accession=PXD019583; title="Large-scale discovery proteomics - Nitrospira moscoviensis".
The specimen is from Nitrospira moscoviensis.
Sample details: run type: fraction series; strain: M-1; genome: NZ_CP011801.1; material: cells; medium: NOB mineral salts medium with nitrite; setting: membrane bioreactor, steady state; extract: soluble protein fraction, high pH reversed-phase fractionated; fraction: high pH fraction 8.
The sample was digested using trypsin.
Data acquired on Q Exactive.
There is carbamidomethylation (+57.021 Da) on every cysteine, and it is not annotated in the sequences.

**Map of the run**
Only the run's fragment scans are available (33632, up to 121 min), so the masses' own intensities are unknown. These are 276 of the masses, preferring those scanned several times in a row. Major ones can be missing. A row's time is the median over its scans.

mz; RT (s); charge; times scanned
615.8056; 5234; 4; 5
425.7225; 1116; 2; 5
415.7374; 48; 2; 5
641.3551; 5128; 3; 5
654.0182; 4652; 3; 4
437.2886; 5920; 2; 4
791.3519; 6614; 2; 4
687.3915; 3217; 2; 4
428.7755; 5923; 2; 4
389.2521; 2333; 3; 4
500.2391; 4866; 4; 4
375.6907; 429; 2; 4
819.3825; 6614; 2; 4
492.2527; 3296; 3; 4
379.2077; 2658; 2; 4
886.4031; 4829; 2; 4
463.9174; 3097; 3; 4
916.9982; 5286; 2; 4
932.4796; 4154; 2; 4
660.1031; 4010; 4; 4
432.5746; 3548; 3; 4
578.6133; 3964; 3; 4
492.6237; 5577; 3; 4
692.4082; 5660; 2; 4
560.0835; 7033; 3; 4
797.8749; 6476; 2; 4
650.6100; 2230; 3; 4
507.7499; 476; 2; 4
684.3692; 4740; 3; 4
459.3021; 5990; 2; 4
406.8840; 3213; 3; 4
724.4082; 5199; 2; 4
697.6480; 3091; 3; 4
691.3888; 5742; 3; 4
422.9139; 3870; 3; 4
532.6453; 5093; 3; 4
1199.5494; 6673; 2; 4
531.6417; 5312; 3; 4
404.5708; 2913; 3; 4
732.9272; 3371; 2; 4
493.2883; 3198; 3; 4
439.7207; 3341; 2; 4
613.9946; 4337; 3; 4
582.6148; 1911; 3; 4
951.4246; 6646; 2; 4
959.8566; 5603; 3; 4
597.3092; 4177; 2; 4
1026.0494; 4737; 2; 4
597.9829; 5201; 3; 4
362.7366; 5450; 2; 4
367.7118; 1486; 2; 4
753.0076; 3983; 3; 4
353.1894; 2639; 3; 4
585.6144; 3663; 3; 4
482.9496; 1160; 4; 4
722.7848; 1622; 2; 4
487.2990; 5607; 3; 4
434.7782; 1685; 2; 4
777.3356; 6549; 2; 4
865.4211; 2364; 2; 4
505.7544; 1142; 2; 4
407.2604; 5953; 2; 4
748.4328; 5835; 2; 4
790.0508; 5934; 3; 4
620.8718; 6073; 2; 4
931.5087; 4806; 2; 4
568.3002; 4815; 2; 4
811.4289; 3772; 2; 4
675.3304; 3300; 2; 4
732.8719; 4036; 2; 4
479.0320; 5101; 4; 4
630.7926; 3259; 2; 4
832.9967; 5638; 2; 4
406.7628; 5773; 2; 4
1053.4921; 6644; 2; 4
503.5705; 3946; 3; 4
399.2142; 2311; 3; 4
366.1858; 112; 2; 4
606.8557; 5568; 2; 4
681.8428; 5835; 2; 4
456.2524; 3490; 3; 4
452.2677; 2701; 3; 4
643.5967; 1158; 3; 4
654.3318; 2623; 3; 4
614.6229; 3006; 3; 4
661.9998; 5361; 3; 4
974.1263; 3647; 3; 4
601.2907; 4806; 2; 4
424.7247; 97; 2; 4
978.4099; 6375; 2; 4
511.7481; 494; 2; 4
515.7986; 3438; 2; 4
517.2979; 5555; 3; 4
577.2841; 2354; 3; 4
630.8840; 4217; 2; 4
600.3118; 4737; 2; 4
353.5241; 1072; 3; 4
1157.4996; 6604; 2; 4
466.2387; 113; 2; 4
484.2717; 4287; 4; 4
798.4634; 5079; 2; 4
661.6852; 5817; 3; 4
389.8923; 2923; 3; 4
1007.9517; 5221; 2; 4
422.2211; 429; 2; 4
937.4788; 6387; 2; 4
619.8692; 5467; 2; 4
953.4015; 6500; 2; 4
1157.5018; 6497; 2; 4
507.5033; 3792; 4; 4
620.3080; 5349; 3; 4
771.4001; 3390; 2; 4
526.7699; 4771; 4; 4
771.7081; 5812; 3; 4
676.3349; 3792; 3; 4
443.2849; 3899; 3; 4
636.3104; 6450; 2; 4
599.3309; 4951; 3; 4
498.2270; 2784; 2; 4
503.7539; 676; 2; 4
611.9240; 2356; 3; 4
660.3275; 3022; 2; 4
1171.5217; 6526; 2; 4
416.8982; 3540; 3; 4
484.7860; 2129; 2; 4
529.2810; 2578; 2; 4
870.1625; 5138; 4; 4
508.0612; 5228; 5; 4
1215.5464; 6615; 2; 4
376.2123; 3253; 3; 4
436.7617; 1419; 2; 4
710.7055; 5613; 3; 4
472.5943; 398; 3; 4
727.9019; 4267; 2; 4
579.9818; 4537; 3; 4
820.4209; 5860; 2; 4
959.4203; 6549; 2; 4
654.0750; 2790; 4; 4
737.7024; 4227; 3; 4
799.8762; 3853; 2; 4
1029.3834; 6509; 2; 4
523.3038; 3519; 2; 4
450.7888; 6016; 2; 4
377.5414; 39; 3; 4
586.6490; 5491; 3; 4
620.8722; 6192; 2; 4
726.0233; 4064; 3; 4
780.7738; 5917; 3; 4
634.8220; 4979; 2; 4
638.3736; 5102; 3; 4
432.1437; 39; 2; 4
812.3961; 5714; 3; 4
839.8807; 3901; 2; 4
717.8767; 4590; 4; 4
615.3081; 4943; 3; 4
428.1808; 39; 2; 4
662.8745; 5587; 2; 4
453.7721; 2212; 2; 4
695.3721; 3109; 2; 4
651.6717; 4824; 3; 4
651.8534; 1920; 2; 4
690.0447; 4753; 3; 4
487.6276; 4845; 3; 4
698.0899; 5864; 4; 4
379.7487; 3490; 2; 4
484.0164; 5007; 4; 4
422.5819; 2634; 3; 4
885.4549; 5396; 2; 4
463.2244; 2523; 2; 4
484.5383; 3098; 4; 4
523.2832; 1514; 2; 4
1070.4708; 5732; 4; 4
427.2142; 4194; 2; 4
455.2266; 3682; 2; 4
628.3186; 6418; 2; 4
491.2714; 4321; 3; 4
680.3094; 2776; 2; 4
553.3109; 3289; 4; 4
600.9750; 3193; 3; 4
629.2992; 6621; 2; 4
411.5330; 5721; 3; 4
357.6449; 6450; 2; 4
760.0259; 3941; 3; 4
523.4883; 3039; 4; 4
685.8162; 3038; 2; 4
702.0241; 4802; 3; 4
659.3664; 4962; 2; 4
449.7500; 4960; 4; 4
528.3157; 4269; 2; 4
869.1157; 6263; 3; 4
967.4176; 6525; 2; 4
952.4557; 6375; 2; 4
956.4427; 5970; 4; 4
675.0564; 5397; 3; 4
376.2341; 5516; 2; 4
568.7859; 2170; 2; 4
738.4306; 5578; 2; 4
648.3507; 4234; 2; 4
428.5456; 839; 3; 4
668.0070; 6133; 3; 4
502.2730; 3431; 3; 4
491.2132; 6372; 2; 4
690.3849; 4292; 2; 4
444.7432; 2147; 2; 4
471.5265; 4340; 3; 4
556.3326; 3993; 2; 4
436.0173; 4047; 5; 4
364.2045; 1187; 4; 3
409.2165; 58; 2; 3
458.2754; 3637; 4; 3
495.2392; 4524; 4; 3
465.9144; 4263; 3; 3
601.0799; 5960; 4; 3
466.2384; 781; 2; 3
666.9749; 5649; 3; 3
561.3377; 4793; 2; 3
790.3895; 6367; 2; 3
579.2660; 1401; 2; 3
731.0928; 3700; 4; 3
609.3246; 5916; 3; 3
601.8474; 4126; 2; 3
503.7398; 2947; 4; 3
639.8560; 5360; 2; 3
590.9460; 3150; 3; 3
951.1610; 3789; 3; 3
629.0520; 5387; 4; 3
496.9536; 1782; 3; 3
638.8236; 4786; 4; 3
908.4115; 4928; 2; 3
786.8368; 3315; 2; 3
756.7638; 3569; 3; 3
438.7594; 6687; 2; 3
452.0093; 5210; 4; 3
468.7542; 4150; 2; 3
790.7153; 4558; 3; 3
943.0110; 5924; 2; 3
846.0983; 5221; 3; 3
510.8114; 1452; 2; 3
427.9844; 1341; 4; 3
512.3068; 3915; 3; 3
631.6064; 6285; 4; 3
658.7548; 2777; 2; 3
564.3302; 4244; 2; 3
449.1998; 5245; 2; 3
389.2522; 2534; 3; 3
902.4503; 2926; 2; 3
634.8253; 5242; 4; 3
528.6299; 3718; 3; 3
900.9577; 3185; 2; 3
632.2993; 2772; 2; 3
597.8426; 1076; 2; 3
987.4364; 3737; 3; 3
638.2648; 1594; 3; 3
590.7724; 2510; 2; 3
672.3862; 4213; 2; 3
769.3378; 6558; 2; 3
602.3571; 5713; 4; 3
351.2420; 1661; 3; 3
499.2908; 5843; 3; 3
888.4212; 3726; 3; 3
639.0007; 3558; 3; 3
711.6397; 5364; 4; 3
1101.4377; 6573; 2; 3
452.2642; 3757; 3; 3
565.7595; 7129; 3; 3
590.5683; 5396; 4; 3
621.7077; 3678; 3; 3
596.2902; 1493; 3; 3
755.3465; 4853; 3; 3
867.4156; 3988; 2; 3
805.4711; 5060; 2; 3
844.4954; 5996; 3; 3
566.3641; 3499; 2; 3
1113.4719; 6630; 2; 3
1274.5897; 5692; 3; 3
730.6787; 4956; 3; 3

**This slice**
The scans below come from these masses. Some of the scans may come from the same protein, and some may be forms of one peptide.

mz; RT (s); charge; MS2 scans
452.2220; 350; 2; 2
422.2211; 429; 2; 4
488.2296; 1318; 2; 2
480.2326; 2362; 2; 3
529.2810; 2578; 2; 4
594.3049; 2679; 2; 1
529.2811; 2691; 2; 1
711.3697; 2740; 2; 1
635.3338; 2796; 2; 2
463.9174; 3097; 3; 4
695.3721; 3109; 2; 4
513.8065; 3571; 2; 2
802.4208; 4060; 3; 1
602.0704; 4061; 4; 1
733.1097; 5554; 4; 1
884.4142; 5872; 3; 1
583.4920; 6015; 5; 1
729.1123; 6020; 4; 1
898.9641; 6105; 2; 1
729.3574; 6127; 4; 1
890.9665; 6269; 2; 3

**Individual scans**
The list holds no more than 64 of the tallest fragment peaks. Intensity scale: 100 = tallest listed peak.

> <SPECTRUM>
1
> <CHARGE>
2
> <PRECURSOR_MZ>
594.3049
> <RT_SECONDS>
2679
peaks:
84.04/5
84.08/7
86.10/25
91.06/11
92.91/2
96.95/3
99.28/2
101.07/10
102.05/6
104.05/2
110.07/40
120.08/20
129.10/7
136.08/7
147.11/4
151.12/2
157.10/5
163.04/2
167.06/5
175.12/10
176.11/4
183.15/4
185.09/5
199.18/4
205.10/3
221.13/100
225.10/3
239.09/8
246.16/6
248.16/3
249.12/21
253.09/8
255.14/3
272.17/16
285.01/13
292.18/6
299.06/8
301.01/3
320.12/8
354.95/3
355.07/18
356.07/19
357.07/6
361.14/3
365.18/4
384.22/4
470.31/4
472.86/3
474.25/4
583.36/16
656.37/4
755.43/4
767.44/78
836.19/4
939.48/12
Leading candidate: TFGDPSPTIPR
Chance of being right: 0.99
Also possible: n/a
Fragment matches:
- 221.13: a2
- 767.44: y7
- 86.10: Imm-L/I
- 249.12: b2
- 120.08: Imm-F
- 272.17: y2
- 583.36: y5
- 175.12: y1
- 320.12: internal FGD
- 292.18: y5^2
- 185.09: internal PS
- 157.10: internal PS-28
- 384.22: y7^2
- 205.10: internal FG
- 255.14: y2-17

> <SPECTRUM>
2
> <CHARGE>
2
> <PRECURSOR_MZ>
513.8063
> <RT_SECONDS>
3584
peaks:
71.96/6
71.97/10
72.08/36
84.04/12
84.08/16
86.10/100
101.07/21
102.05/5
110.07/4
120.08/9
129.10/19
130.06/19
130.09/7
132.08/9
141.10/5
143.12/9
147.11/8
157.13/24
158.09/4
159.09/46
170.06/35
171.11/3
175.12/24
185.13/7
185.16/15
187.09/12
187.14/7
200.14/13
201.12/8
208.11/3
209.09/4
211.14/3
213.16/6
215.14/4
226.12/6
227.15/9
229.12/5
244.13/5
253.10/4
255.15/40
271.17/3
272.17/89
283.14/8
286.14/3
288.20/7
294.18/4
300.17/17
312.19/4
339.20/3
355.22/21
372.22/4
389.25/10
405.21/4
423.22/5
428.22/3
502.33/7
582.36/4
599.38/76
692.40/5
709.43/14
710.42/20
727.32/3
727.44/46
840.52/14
Leading candidate: WIQPLTIR
Chance of being right: 0.99
Also possible: n/a
Fragment matches:
- 86.10: Imm-L/I
- 272.17: a2
- 599.38: y5
- 727.44: y6
- 159.09: Imm-W
- 175.12: y1
- 355.22: y6-18^2
- 101.07: Imm-Q
- 710.42: y6-17
- 300.17: b2
- 709.43: y6-18
- 840.52: y7
- 84.04: Imm-Q-17
- 389.25: y3
- 288.20: y2
- 187.14: internal LT-28
- 502.33: y4
- 226.12: internal QP
- 312.19: internal PLT
- 582.36: y5-17
- 215.14: internal LT
- 158.09: y1-17
- 372.22: y3-17
- 294.18: internal PLT-18
- 271.17: y2-17
- 339.20: internal IQP
- 428.22: b3
- 211.14: internal PL

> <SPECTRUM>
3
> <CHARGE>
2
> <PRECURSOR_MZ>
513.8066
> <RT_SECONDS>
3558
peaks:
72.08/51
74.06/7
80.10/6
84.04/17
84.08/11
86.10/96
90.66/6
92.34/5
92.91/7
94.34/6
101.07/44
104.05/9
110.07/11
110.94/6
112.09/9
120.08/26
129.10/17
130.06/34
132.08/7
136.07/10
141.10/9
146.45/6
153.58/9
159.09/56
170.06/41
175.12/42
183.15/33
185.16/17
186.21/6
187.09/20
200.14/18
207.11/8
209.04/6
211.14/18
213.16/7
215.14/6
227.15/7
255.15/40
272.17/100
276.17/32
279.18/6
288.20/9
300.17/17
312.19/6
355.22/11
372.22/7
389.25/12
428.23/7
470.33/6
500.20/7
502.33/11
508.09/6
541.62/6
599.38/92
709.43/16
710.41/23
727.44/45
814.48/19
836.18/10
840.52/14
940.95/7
Same precursor as scan 2 and at about the same time. Recurring here: that scan's b2, b3, y1, y2, y3, y4, y5 and y6.
Leading candidate: WIQPLTIR
Chance of being right: 0.99
Also possible: n/a
Fragment matches:
- 272.17: a2
- 86.10: Imm-L/I
- 599.38: y5
- 159.09: Imm-W
- 727.44: y6
- 101.07: Imm-Q
- 175.12: y1
- 183.15: internal PL-28
- 710.41: y6-17
- 211.14: internal PL
- 84.04: Imm-Q-17
- 300.17: b2
- 709.43: y6-18
- 389.25: y3
- 355.22: y6-18^2
- 502.33: y4
- 288.20: y2
- 112.09: Imm-R-17
- 428.23: b3
- 372.22: y3-17
- 74.06: Imm-T
- 215.14: internal LT
- 312.19: internal PLT

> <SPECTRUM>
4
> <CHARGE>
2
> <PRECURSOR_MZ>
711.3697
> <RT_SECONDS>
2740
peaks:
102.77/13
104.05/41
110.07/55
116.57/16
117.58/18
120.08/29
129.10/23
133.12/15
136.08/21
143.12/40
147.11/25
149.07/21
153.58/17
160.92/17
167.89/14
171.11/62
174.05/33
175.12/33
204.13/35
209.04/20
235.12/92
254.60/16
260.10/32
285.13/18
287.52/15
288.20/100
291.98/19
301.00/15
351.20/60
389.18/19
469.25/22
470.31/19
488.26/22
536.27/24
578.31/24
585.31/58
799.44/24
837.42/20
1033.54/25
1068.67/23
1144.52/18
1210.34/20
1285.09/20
Leading candidate: VAW[+31.9898]PHLTPHFGK
Chance of being right: 0.90
Also possible: n/a
Fragment matches:
- 171.11: b2
- 351.20: y3
- 585.31: y5
- 110.07: Imm-H
- 143.12: a2
- 204.13: y2
- 120.08: Imm-F
- 1033.54: y9
- 147.11: y1
- 799.44: y7
- 536.27: b9^2
- 129.10: y1-18
- 488.26: y4
- 837.42: b7
- 389.18: b3

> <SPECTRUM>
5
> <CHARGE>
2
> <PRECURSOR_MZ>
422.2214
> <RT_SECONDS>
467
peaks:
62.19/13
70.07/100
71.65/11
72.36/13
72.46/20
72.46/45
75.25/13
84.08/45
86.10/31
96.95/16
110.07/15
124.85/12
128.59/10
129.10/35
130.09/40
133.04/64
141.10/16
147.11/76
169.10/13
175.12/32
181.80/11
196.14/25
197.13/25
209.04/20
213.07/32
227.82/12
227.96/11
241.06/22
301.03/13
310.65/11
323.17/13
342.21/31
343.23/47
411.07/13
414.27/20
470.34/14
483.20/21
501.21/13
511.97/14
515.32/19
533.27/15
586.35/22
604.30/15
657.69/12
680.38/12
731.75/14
Leading candidate: CPATAPVK
Chance of being right: 0.99
Also possible: n/a
Fragment matches:
- 70.07: Imm-P
- 147.11: y1
- 133.04: a1
- 343.23: y3
- 84.08: Imm-K-17
- 130.09: y1-17
- 129.10: y1-18
- 342.21: y7^2
- 197.13: internal PV
- 586.35: y6
- 483.20: b5-18
- 414.27: y4
- 515.32: y5
- 141.10: internal PA-28
- 169.10: internal PA
- 501.21: b5

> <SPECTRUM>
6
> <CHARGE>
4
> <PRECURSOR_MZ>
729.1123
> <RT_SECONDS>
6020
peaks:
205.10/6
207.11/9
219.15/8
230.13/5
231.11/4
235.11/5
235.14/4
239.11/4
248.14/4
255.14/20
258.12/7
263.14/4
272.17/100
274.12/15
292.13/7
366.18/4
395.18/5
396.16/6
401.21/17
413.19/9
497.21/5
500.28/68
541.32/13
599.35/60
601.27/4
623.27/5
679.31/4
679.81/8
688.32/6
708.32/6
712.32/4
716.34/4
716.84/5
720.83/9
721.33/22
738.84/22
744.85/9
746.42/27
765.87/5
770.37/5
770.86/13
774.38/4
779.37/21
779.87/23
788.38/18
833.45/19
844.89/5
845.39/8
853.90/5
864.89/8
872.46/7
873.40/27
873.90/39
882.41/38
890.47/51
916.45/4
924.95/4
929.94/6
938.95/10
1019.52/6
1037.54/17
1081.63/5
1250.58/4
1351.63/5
Leading candidate: QFHTFSNDRELTVMGLFGSFVVEPR
Chance of being right: 0.99
Also possible: n/a
Fragment matches:
- 272.17: y2
- 500.28: y4
- 599.35: y5
- 890.47: y8
- 873.90: b15-17^2
- 882.41: b15^2
- 873.40: b15-18^2
- 746.42: y6
- 779.87: b13-17^2
- 738.84: b12^2
- 779.37: b13-18^2
- 255.14: y2-17
- 833.45: y7
- 788.38: b13^2
- 1037.54: y9
- 401.21: y3
- 274.12: internal FGS-18
- 938.95: b16^2
- 413.19: b3
- 207.11: internal FS-28
- 679.81: b11-17^2
- 845.39: b14-17^2
- 258.12: b2-18
- 292.13: internal FGS
- 872.46: y8-18
- 929.94: b16-18^2
- 205.10: internal FG
- 688.32: b11^2
- 396.16: b3-17
- 1019.52: y9-18
- 395.18: b3-18
- 853.90: b14^2
- 844.89: b14-18^2
- 235.11: internal FS
- 623.27: b10-17^2
- 497.21: b4-17
- 248.14: a2
- 239.11: internal HT
- 679.31: b11-18^2

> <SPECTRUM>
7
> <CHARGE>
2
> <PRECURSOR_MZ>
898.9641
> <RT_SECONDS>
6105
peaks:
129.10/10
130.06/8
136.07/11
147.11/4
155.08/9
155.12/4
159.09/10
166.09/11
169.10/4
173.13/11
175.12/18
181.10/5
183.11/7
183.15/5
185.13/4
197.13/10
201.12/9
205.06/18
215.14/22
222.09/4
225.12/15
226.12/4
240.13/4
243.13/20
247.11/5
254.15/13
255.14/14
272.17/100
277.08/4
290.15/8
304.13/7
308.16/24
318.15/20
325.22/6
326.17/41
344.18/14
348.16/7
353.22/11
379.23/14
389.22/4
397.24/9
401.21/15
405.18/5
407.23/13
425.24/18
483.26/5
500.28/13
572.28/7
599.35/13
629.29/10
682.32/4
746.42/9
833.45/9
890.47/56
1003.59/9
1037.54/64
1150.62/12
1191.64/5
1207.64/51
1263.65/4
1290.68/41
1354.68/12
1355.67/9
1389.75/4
Against scan 6, this peptide measures about 1116.51 Da lighter. The peaks in common include scan 6's y2, y3, y4, y5, y6, y7, y8 and y9.
Leading candidate: ELTVM[+15.9949]GLFGSFVVEPR
Chance of being right: 0.99
Also possible: n/a
Fragment matches:
- 272.17: y2
- 1037.54: y9
- 890.47: y8
- 1207.64: y11
- 326.17: b3-18
- 1290.68: y12-64
- 215.14: a2
- 318.15: internal M[+15.9949]GL
- 243.13: b2
- 175.12: y1
- 205.06: internal M[+15.9949]G
- 425.24: b4-18
- 225.12: b2-18
- 401.21: y3
- 344.18: b3
- 255.14: y2-17
- 500.28: y4
- 599.35: y5
- 1354.68: y12
- 1150.62: y10
- 173.13: internal TV-28
- 629.29: b6-18
- 833.45: y7
- 201.12: internal TV
- 746.42: y6
- 304.13: internal VM[+15.9949]G
- 183.11: internal TV-18
- 348.16: internal TVM[+15.9949]
- 247.11: internal VM[+15.9949]
- 405.18: internal TVM[+15.9949]G
- 1389.75: y13-64

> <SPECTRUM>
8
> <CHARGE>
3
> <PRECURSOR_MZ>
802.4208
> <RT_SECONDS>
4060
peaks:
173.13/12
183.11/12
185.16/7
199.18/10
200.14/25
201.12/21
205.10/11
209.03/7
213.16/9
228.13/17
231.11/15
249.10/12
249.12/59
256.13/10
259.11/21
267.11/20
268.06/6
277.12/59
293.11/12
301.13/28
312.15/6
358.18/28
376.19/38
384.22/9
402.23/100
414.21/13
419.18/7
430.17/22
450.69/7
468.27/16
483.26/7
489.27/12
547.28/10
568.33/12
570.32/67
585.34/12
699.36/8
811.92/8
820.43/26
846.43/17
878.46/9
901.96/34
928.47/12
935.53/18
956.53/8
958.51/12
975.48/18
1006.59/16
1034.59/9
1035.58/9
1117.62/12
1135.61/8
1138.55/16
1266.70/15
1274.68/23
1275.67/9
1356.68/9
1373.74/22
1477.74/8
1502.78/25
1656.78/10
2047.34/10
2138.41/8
Leading candidate: EFVLIYHEVGDEAFRPLNKK with an M+1 precursor
Chance of being right: 0.90
Also possible: n/a
Fragment matches:
- 277.12: b2
- 249.12: a2
- 376.19: b3
- 901.96: y15^2
- 358.18: b3-18
- 820.43: y14^2
- 1502.78: y13
- 1274.68: y11
- 1373.74: y12
- 430.17: internal YHE
- 259.11: b2-18
- 414.21: internal IYH
- 489.27: b4
- 958.51: y16^2
- 811.92: y14-17^2

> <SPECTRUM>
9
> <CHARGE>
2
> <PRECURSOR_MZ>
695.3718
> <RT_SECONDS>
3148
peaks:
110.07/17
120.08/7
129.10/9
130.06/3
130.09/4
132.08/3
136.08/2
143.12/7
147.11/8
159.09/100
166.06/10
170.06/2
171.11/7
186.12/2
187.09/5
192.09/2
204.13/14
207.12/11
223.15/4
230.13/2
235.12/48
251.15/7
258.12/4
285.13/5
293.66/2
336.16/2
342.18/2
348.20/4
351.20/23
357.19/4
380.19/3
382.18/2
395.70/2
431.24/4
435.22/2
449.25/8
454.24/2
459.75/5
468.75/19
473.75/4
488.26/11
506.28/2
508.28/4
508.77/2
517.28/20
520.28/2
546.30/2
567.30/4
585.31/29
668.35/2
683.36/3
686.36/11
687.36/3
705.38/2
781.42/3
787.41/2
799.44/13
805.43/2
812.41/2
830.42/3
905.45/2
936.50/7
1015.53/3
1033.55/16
Compared with scan 4, the neutral mass is about 32.00 Da lighter. The peaks in common include scan 4's b2, y1, y2, y3, y4, y5, y7 and y9. Shifted by that mass, divided by the ion's charge: scan 4's b3 to 357.19, b7 to 805.43, b9^2 to 520.28.
Leading candidate: VAWPHLTPHFGK
Chance of being right: 0.99
Also possible: n/a
Fragment matches:
- 159.09: Imm-W
- 235.12: internal PH
- 585.31: y5
- 351.20: y3
- 517.28: y9^2
- 468.75: y8^2
- 110.07: Imm-H
- 1033.55: y9
- 204.13: y2
- 799.44: y7
- 207.12: internal PH-28
- 686.36: y6
- 488.26: y4
- 129.10: y1-18
- 147.11: y1
- 449.25: internal PHLT
- 171.11: b2
- 120.08: Imm-F
- 143.12: a2
- 251.15: internal HL
- 936.50: y8
- 459.75: y8-18^2
- 285.13: internal HF
- 348.20: internal PHL
- 223.15: internal HL-28
- 258.12: internal AW
- 357.19: b3
- 508.28: y9-18^2
- 130.09: y1-17
- 683.36: internal PHLTPH
- 382.18: internal PHF
- 336.16: internal TPH
- 186.12: y2-18
- 454.24: b4
- 230.13: internal AW-28
- 668.35: y6-18
- 520.28: b9^2
- 546.30: internal PHLTP
- 805.43: b7

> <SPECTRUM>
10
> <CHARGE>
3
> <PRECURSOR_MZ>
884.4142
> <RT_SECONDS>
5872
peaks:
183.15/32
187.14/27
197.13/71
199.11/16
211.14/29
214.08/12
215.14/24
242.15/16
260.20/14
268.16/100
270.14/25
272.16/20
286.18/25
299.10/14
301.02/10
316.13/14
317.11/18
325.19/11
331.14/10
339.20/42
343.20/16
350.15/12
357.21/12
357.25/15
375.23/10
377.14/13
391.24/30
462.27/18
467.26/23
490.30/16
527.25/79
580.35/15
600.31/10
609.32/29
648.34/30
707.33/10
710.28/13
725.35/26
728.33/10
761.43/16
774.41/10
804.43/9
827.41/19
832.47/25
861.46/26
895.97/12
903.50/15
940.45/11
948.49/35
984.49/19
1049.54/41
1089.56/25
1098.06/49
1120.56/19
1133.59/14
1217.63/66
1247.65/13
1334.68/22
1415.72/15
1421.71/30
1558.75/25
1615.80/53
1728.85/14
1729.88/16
Leading candidate: GSSYWEPLGSGDPTPATSGWQVMIK
Chance of being right: 0.90
Also possible: n/a
Fragment matches:
- 268.16: internal PLG
- 527.25: internal PLGSGD
- 1217.63: y11
- 1049.54: y9
- 948.49: y8
- 391.24: y3
- 609.32: y11^2
- 861.46: y7
- 270.14: internal TPA
- 1120.56: y10
- 317.11: internal GSGD
- 490.30: y4
- 1415.72: y13
- 260.20: y2
- 377.14: b4-18
- 710.28: b6
- 214.08: b3-18
- 600.31: y11-18^2
- 331.14: internal SGW
- 804.43: y6

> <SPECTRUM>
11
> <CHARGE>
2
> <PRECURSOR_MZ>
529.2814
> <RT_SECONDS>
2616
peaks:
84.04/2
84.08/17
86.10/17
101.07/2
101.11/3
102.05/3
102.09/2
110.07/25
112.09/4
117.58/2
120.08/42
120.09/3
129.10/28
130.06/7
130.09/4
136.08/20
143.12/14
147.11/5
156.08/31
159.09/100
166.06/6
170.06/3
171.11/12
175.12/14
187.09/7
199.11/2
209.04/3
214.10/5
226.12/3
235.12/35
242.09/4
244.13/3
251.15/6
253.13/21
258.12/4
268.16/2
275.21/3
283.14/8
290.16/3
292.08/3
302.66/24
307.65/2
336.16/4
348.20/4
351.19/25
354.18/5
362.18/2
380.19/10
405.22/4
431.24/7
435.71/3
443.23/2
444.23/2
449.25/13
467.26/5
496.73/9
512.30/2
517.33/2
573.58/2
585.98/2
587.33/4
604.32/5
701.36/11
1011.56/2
Relative to scan 9, this peptide measures about 332.18 Da lighter. Shared peaks include scan 9's b2. Moved by the same mass: scan 9's y4 to 156.08 (y1 here), y5 to 253.13 (y2 here), y6 to 354.18 (y3 here), y7 to 467.26 (y4 here), y8 to 604.32 (y5 here).
Leading candidate: VAWPHLTPH
Chance of being right: 0.99
Also possible: n/a
Fragment matches:
- 159.09: Imm-W
- 235.12: y2-18
- 156.08: y1
- 110.07: Imm-H
- 351.19: y6^2
- 302.66: y5^2
- 253.13: y2
- 86.10: Imm-L/I
- 143.12: a2
- 449.25: y4-18
- 171.11: b2
- 701.36: y6
- 251.15: internal HL
- 604.32: y5
- 467.26: y4
- 354.18: y3
- 348.20: internal PHL
- 258.12: internal AW
- 336.16: y3-18
- 444.23: y7^2
- 199.11: internal TP

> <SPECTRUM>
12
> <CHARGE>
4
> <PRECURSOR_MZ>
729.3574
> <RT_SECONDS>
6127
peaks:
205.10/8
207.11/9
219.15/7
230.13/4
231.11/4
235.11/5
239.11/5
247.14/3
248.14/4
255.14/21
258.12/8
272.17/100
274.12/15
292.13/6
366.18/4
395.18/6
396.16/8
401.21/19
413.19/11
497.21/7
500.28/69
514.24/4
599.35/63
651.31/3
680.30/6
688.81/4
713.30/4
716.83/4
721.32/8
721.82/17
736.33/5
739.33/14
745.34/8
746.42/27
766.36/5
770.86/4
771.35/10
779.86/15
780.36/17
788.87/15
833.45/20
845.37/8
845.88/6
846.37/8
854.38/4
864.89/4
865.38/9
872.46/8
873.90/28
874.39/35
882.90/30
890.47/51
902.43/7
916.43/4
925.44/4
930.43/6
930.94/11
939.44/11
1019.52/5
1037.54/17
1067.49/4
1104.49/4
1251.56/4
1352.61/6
Against scan 6, the neutral mass is about 0.98 Da heavier. Recurring here: scan 6's y2, y3, y4, y5, y6, y7, y8 and y9. Shifted by that mass, divided by the ion's charge: scan 6's b11^2 to 688.81, b12^2 to 739.33, b13^2 to 788.87, b14^2 to 854.38, b15^2 to 882.90.
Leading candidate: QFHTFSN[+0.9840]DRELTVMGLFGSFVVEPR
Chance of being right: 0.90
Also possible: n/a
Fragment matches:
- 272.17: y2
- 500.28: y4
- 599.35: y5
- 890.47: y8
- 874.39: b15-17^2
- 882.90: b15^2
- 873.90: b15-18^2
- 746.42: y6
- 255.14: y2-17
- 833.45: y7
- 401.21: y3
- 1037.54: y9
- 780.36: b13-17^2
- 788.87: b13^2
- 274.12: internal FGS-18
- 779.86: b13-18^2
- 739.33: b12^2
- 413.19: b3
- 939.44: b16^2
- 930.94: b16-17^2
- 207.11: internal FS-28
- 258.12: b2-18
- 872.46: y8-18
- 205.10: internal FG
- 396.16: b3-17
- 219.15: internal FV-28
- 497.21: b4-17
- 292.13: internal FGS
- 930.43: b16-18^2
- 395.18: b3-18
- 680.30: b11-17^2
- 845.88: b14-17^2
- 1019.52: y9-18
- 239.11: internal HT
- 235.11: internal FS
- 248.14: a2
- 854.38: b14^2
- 514.24: b4
- 688.81: b11^2
- 247.14: internal FV

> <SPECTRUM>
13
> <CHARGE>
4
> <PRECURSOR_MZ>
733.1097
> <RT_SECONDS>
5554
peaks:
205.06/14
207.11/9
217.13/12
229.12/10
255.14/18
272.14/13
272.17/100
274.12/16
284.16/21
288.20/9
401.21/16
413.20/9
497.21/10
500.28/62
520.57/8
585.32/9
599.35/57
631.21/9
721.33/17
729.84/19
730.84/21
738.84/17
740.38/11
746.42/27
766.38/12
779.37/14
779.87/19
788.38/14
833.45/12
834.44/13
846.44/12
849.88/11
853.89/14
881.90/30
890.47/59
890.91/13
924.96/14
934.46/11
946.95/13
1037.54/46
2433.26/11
Relative to scan 6, the neutral mass is about 15.99 Da heavier. The peaks in common include scan 6's y2, y3, y4, y5, y6, y7, y8 and y9. Moved by the same mass, divided by the ion's charge: scan 6's b16^2 to 946.95.
Leading candidate: QFHTFSNDRELTVM[+15.9949]GLFGSFVVEPR
Chance of being right: 0.99
Also possible: n/a
Fragment matches:
- 272.17: y2
- 500.28: y4
- 890.47: y8
- 599.35: y5
- 1037.54: y9
- 881.90: b15-17^2
- 746.42: y6
- 729.84: b12-18^2
- 779.87: b13-17^2
- 255.14: y2-17
- 738.84: b12^2
- 401.21: y3
- 779.37: b13-18^2
- 205.06: internal M[+15.9949]G
- 788.38: b13^2
- 946.95: b16^2
- 834.44: y15^2
- 833.45: y7
- 934.46: y24^3
- 497.21: b4-17
- 229.12: internal VE
- 413.20: b3

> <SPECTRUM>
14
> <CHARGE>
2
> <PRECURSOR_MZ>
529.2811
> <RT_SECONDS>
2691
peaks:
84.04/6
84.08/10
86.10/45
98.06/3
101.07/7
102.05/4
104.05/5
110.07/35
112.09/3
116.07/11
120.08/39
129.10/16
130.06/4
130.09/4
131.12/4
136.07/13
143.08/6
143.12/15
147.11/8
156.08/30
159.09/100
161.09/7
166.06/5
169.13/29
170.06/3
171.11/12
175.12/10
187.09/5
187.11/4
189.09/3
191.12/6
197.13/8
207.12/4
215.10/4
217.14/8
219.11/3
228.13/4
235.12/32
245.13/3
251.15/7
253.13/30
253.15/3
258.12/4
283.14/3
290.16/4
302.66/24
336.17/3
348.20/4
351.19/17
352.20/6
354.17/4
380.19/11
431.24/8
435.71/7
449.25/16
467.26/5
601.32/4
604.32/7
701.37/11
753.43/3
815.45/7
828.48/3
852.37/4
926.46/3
The same precursor as scan 11. The peaks in common include that scan's y1, y2, y3, y4, y5, y5^2, y6 and y6^2.
Leading candidate: VAWPHLTPH
Chance of being right: 0.99
Also possible: n/a
Fragment matches:
- 159.09: Imm-W
- 86.10: Imm-L/I
- 110.07: Imm-H
- 235.12: y2-18
- 156.08: y1
- 253.13: y2
- 302.66: y5^2
- 351.19: y6^2
- 449.25: y4-18
- 143.12: a2
- 171.11: b2
- 701.37: y6
- 251.15: internal HL
- 604.32: y5
- 352.20: internal HLT
- 467.26: y4
- 354.17: y3
- 348.20: internal PHL
- 258.12: internal AW
- 336.17: y3-18

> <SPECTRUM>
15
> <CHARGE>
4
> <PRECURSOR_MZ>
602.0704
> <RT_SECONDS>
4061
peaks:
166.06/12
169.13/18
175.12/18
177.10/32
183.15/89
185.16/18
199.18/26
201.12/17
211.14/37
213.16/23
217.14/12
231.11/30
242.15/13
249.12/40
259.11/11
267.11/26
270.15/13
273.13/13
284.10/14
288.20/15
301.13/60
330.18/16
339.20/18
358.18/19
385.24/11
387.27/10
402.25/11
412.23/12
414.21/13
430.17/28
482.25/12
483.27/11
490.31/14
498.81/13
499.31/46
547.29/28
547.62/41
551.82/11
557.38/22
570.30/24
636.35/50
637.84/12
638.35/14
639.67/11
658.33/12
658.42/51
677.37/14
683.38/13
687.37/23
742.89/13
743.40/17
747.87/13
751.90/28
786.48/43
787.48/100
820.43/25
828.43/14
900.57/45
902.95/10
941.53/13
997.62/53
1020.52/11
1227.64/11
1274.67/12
Leading candidate: EFVLIYHEVGDEAFRPLNKK with an M+1 precursor
Chance of being right: 0.90
Also possible: n/a
Fragment matches:
- 547.62: y14^3 isotope
- 249.12: a2
- 547.29: y14^3
- 751.90: y13^2
- 820.43: y14^2
- 687.37: y12^2
- 358.18: b3-18
- 743.40: y13-18^2 isotope
- 638.35: y11^2 isotope
- 742.89: y13-18^2
- 637.84: y11^2
- 1274.67: y11
- 551.82: y9^2
- 259.11: b2-18

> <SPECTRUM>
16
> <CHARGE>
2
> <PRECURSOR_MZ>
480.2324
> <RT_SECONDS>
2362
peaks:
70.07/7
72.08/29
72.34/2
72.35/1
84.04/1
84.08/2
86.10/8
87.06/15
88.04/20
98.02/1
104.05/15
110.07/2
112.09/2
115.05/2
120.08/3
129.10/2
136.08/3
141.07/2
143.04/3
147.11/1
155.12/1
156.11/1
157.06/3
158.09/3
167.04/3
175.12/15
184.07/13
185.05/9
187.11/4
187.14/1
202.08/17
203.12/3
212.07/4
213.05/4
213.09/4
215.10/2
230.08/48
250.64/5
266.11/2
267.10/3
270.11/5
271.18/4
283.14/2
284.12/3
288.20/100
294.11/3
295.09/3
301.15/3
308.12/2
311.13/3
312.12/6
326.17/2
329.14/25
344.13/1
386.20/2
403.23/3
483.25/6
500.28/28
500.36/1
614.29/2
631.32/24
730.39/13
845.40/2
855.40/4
Leading candidate: NDVMPDLR
Chance of being right: 0.99
Also possible: n/a
Fragment matches:
- 288.20: y2
- 230.08: b2
- 72.08: Imm-V
- 500.28: y4
- 329.14: b3
- 631.32: y5
- 88.04: Imm-D
- 202.08: a2
- 104.05: Imm-M
- 87.06: a1
- 175.12: y1
- 730.39: y6
- 86.10: Imm-L/I
- 70.07: Imm-P
- 483.25: y4-17
- 312.12: b3-17
- 250.64: y4^2
- 271.18: y2-17
- 213.05: b2-17
- 187.11: internal DV-28
- 213.09: internal PD
- 212.07: b2-18
- 158.09: y1-17
- 301.15: a3
- 311.13: b3-18
- 403.23: y3
- 326.17: internal PDL
- 215.10: internal DV
- 614.29: y5-17
- 112.09: Imm-R-17
- 386.20: y3-17
- 344.13: internal MPD

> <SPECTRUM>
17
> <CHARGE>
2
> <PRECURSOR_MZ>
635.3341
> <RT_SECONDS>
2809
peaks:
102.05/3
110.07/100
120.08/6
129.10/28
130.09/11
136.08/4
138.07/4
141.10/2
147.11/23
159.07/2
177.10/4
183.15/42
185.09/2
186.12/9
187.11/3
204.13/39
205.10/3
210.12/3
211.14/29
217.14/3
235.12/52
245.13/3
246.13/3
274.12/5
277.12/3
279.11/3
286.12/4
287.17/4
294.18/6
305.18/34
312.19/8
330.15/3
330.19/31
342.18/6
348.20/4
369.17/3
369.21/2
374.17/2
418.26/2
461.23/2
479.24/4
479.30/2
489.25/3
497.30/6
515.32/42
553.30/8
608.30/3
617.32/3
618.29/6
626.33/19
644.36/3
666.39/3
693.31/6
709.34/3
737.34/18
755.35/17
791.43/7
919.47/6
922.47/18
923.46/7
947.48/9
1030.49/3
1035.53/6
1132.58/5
Leading candidate: HPIMFEPLTGK
Chance of being right: 0.99
Also possible: n/a
Fragment matches:
- 110.07: Imm-H
- 235.12: b2
- 183.15: internal PI-28
- 515.32: y5
- 204.13: y2
- 305.18: y3
- 330.19: b3-18
- 211.14: internal PI
- 129.10: y1-18
- 147.11: y1
- 626.33: parent-18^2
- 922.47: y8
- 737.34: b6-18
- 755.35: b6
- 130.09: y1-17
- 186.12: y2-18
- 947.48: b8-18
- 312.19: internal PLT
- 791.43: y7
- 618.29: internal PIMFE
- 342.18: internal PIM
- 497.30: y5-18
- 120.08: Imm-F
- 294.18: internal PLT-18
- 287.17: y3-18
- 479.24: b4
- 348.20: b3
- 102.05: Imm-E
- 489.25: internal PIMF
- 644.36: y6
- 245.13: internal IM
- 187.11: y2-17
- 608.30: b5-18
- 277.12: internal FE
- 369.17: b6-18^2
- 217.14: internal IM-28
- 279.11: internal MF
- 374.17: internal FEP
- 418.26: y4
- 159.07: internal TG
- 369.21: internal PLTG
- 461.23: b4-18

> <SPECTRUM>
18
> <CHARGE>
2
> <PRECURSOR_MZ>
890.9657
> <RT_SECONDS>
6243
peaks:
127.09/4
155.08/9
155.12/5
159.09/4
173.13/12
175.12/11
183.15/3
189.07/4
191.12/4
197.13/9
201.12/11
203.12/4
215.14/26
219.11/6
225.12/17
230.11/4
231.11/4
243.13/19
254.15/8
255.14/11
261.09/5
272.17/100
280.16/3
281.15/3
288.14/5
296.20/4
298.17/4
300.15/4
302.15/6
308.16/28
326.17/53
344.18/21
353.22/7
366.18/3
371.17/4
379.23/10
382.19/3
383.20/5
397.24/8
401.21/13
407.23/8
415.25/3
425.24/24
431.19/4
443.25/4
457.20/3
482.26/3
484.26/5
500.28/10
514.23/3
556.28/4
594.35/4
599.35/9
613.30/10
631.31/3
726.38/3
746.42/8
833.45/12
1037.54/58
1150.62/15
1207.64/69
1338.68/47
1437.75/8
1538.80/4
Against scan 7, this peptide measures about 16.00 Da lighter. The peaks in common include that scan's y3, y4, y5, y6, y7, y9, y10 and y11. Shifted by that mass: scan 7's y12 to 1338.68.
Leading candidate: ELTVMGLFGSFVVEPR
Chance of being right: 0.99
Also possible: n/a
Fragment matches:
- 272.17: y2
- 1207.64: y11
- 1037.54: y9
- 326.17: b3-18
- 1338.68: y12
- 215.14: a2
- 425.24: b4-18
- 344.18: b3
- 243.13: b2
- 225.12: b2-18
- 1150.62: y10
- 401.21: y3
- 833.45: y7
- 173.13: internal TV-28
- 175.12: y1
- 255.14: y2-17
- 201.12: internal TV
- 613.30: b6-18
- 500.28: y4
- 599.35: y5
- 746.42: y6
- 1437.75: y13
- 302.15: internal MGL
- 288.14: internal VMG
- 1538.80: y14
- 443.25: b4
- 556.28: b5-18
- 231.11: internal VM
- 189.07: internal MG
- 203.12: internal VM-28
- 415.25: a4
- 631.31: b6
- 726.38: b7-18

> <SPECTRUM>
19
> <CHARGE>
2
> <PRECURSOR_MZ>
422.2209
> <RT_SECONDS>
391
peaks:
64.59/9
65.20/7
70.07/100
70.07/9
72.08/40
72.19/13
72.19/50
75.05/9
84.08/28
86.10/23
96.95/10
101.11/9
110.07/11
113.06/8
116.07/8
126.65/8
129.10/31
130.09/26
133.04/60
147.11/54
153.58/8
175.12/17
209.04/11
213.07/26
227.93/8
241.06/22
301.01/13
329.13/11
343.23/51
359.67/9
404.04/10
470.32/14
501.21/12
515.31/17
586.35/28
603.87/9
The same precursor as scan 5. Shared peaks include scan 5's b5, y1, y3, y5 and y6.
Leading candidate: CPATAPVK
Chance of being right: 0.99
Also possible: n/a
Fragment matches:
- 70.07: Imm-P
- 133.04: a1
- 147.11: y1
- 343.23: y3
- 72.08: Imm-V
- 129.10: y1-18
- 586.35: y6
- 84.08: Imm-K-17
- 130.09: y1-17
- 515.31: y5
- 501.21: b5
- 329.13: b3
- 101.11: Imm-K

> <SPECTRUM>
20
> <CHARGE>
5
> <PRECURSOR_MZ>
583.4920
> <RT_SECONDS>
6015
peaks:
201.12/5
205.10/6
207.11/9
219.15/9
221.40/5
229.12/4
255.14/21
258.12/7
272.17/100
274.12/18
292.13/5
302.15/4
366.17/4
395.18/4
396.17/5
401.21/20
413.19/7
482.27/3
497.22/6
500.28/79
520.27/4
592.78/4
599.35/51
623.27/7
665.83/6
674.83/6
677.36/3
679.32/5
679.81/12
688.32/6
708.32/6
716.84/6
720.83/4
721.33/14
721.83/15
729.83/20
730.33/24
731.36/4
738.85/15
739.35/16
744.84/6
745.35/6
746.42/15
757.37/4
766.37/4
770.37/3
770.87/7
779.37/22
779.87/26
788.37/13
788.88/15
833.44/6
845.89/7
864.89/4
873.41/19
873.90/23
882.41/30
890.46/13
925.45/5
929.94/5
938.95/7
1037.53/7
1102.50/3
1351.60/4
The same neutral mass as scan 6, in a different charge state and at about the same time. Recurring here: that scan's y2, y3, y4, y5, y6, y7, y8 and y9.
Leading candidate: QFHTFSNDRELTVMGLFGSFVVEPR
Chance of being right: 0.99
Also possible: n/a
Fragment matches:
- 272.17: y2
- 500.28: y4
- 599.35: y5
- 882.41: b15^2
- 779.87: b13-17^2
- 730.33: b6-18
- 873.90: b15-17^2
- 779.37: b13-18^2
- 255.14: y2-17
- 401.21: y3
- 729.83: b12-18^2
- 873.41: b15-18^2
- 274.12: internal FGS-18
- 739.35: b12^2 isotope
- 738.85: b12^2
- 788.88: b13^2 isotope
- 746.42: y6
- 788.37: b13^2
- 890.46: y8
- 679.81: b11-17^2
- 258.12: b2-18
- 623.27: b10-17^2
- 938.95: b16^2
- 1037.53: y9
- 413.19: b3
- 833.44: y7
- 688.32: b11^2
- 205.10: internal FG
- 497.22: b4-17
- 201.12: internal TV
- 396.17: b3-17
- 679.32: b11-18^2
- 929.94: b16-18^2
- 292.13: internal FGS
- 395.18: b3-18
- 302.15: internal MGL
- 229.12: internal VE
- 482.27: y4-18

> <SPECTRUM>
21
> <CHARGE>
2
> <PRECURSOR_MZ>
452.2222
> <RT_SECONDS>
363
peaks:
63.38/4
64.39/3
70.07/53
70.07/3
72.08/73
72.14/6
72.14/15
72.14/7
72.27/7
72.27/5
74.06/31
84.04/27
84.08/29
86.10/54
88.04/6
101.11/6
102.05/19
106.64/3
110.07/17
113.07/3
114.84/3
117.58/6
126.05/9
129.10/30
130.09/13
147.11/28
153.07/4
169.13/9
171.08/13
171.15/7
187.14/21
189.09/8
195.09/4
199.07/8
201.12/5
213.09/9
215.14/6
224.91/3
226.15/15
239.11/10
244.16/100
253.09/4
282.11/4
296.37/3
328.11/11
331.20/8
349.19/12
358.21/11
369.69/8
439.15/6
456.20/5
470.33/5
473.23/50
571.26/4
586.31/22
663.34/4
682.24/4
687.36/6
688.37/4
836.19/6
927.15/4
Leading candidate: ESTIDNPK
Chance of being right: 0.99
Also possible: n/a
Fragment matches:
- 244.16: y2
- 86.10: Imm-L/I
- 70.07: Imm-P
- 473.23: y4
- 74.06: Imm-T
- 129.10: y1-18
- 84.08: Imm-K-17
- 147.11: y1
- 84.04: Imm-E-18
- 586.31: y5
- 187.14: internal TI-28
- 102.05: a1
- 226.15: y2-18
- 130.09: y1-17
- 358.21: y3
- 199.07: b2-18
- 189.09: a2
- 101.11: Imm-K
- 687.36: y6
- 215.14: internal TI
- 88.04: Imm-D
- 456.20: y4-17

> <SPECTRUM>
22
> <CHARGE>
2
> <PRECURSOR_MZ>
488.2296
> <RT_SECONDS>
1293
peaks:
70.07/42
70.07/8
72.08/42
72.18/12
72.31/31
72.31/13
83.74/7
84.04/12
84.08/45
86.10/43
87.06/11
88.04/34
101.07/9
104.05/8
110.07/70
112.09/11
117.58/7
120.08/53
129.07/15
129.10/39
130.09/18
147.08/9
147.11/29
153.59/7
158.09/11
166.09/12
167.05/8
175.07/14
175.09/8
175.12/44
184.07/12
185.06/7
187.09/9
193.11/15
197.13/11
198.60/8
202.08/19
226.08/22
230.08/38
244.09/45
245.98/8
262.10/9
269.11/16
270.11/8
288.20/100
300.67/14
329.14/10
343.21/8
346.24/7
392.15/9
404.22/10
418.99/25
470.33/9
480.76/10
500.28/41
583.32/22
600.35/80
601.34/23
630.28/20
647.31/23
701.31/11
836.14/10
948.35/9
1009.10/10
Against scan 16, the neutral mass is about 15.99 Da heavier. Recurring here: that scan's b2, b3, y1, y2 and y4. Moved by the same mass: scan 16's y5 to 647.31.
Leading candidate: NDVM[+15.9949]PDLR
Chance of being right: 0.99
Also possible: n/a
Fragment matches:
- 288.20: y2
- 175.12: y1
- 86.10: Imm-L/I
- 70.07: Imm-P
- 72.08: Imm-V
- 500.28: y4
- 230.08: b2
- 88.04: Imm-D
- 647.31: y5
- 583.32: y5-64
- 630.28: y5-17
- 202.08: a2
- 112.09: Imm-R-17
- 87.06: a1
- 158.09: y1-17
- 329.14: b3
- 104.05: Imm-M

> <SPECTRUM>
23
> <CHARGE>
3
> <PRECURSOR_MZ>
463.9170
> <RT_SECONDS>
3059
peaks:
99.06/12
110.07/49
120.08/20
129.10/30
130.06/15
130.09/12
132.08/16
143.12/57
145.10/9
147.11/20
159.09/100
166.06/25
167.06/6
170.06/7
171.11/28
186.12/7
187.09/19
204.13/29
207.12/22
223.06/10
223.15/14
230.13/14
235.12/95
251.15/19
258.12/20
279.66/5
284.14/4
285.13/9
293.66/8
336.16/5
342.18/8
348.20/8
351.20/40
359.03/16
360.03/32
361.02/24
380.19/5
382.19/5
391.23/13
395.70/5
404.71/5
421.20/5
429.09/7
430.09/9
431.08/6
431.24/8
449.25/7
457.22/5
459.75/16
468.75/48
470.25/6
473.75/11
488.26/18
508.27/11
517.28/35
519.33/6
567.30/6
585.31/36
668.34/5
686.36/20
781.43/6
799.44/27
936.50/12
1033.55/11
Same neutral mass as scan 9, at another charge. The peaks in common include scan 9's y4, y5, y6, y7, y8, y8^2, y9 and y9^2.
Leading candidate: VAWPHLTPHFGK
Chance of being right: 0.99
Also possible: n/a
Fragment matches:
- 159.09: Imm-W
- 235.12: internal PH
- 143.12: a2
- 110.07: Imm-H
- 468.75: y8^2
- 351.20: y3
- 585.31: y5
- 517.28: y9^2
- 129.10: y1-18
- 204.13: y2
- 171.11: b2
- 799.44: y7
- 207.12: internal PH-28
- 147.11: y1
- 120.08: Imm-F
- 686.36: y6
- 258.12: internal AW
- 251.15: internal HL
- 488.26: y4
- 459.75: y8-18^2
- 223.15: internal HL-28
- 230.13: internal AW-28
- 936.50: y8
- 130.09: y1-17
- 1033.55: y9
- 508.27: y9-18^2
- 285.13: internal HF
- 348.20: internal PHL
- 186.12: y2-18
- 449.25: internal PHLT
- 470.25: y4-18
- 781.43: y7-18
- 336.16: internal TPH
- 421.20: internal WPH
- 382.19: internal PHF
- 668.34: y6-18
- 284.14: internal WP

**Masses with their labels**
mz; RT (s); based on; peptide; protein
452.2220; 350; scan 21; ESTIDNPK; Plastocyanin-like domain-containing protein (A0A0K2GHG0)
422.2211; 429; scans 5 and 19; CPATAPVK; Plastocyanin-like domain-containing protein (A0A0K2GHG0)
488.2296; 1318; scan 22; NDVM[+15.9949]PDLR; Plastocyanin-like domain-containing protein (A0A0K2GHG0)
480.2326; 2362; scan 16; NDVMPDLR; Plastocyanin-like domain-containing protein (A0A0K2GHG0)
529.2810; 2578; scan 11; VAWPHLTPH; Plastocyanin-like domain-containing protein (A0A0K2GHG0)
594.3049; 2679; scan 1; TFGDPSPTIPR; Plastocyanin-like domain-containing protein (A0A0K2GHG0)
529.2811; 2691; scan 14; VAWPHLTPH; Plastocyanin-like domain-containing protein (A0A0K2GHG0)
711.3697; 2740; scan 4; VAW[+31.9898]PHLTPHFGK; Plastocyanin-like domain-containing protein (A0A0K2GHG0)
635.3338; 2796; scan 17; HPIMFEPLTGK; Plastocyanin-like domain-containing protein (A0A0K2GHG0)
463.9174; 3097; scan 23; VAWPHLTPHFGK; Plastocyanin-like domain-containing protein (A0A0K2GHG0)
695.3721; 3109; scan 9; VAWPHLTPHFGK; Plastocyanin-like domain-containing protein (A0A0K2GHG0)
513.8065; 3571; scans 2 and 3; WIQPLTIR; Plastocyanin-like domain-containing protein (A0A0K2GHG0)
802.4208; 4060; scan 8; EFVLIYHEVGDEAFRPLNKK with an M+1 precursor; Plastocyanin-like domain-containing protein (A0A0K2GHG0)
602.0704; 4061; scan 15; EFVLIYHEVGDEAFRPLNKK with an M+1 precursor; Plastocyanin-like domain-containing protein (A0A0K2GHG0)
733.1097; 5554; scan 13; QFHTFSNDRELTVM[+15.9949]GLFGSFVVEPR; Plastocyanin-like domain-containing protein (A0A0K2GHG0)
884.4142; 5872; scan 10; GSSYWEPLGSGDPTPATSGWQVMIK; Plastocyanin-like domain-containing protein (A0A0K2GHG0)
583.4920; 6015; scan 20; QFHTFSNDRELTVMGLFGSFVVEPR; Plastocyanin-like domain-containing protein (A0A0K2GHG0)
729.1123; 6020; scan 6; QFHTFSNDRELTVMGLFGSFVVEPR; Plastocyanin-like domain-containing protein (A0A0K2GHG0)
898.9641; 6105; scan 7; ELTVM[+15.9949]GLFGSFVVEPR; Plastocyanin-like domain-containing protein (A0A0K2GHG0)
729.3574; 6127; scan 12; QFHTFSN[+0.9840]DRELTVMGLFGSFVVEPR; Plastocyanin-like domain-containing protein (A0A0K2GHG0)
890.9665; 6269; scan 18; ELTVMGLFGSFVVEPR; Plastocyanin-like domain-containing protein (A0A0K2GHG0)

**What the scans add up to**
- Scans 1, 2, 3, 4, 5, 6, 7, 8, 9, 10, 11, 12, 13, 14, 15, 16, 17, 18, 19, 20, 21, 22 and 23: 12 peptides of Plastocyanin-like domain-containing protein (NITMOv2_3660, A0A0K2GHG0). These scans cover residues 132-139, 202-209, 279-328, 337-356, 409-419, 543-550, 645-652 and 662-684 of its 1614 residues.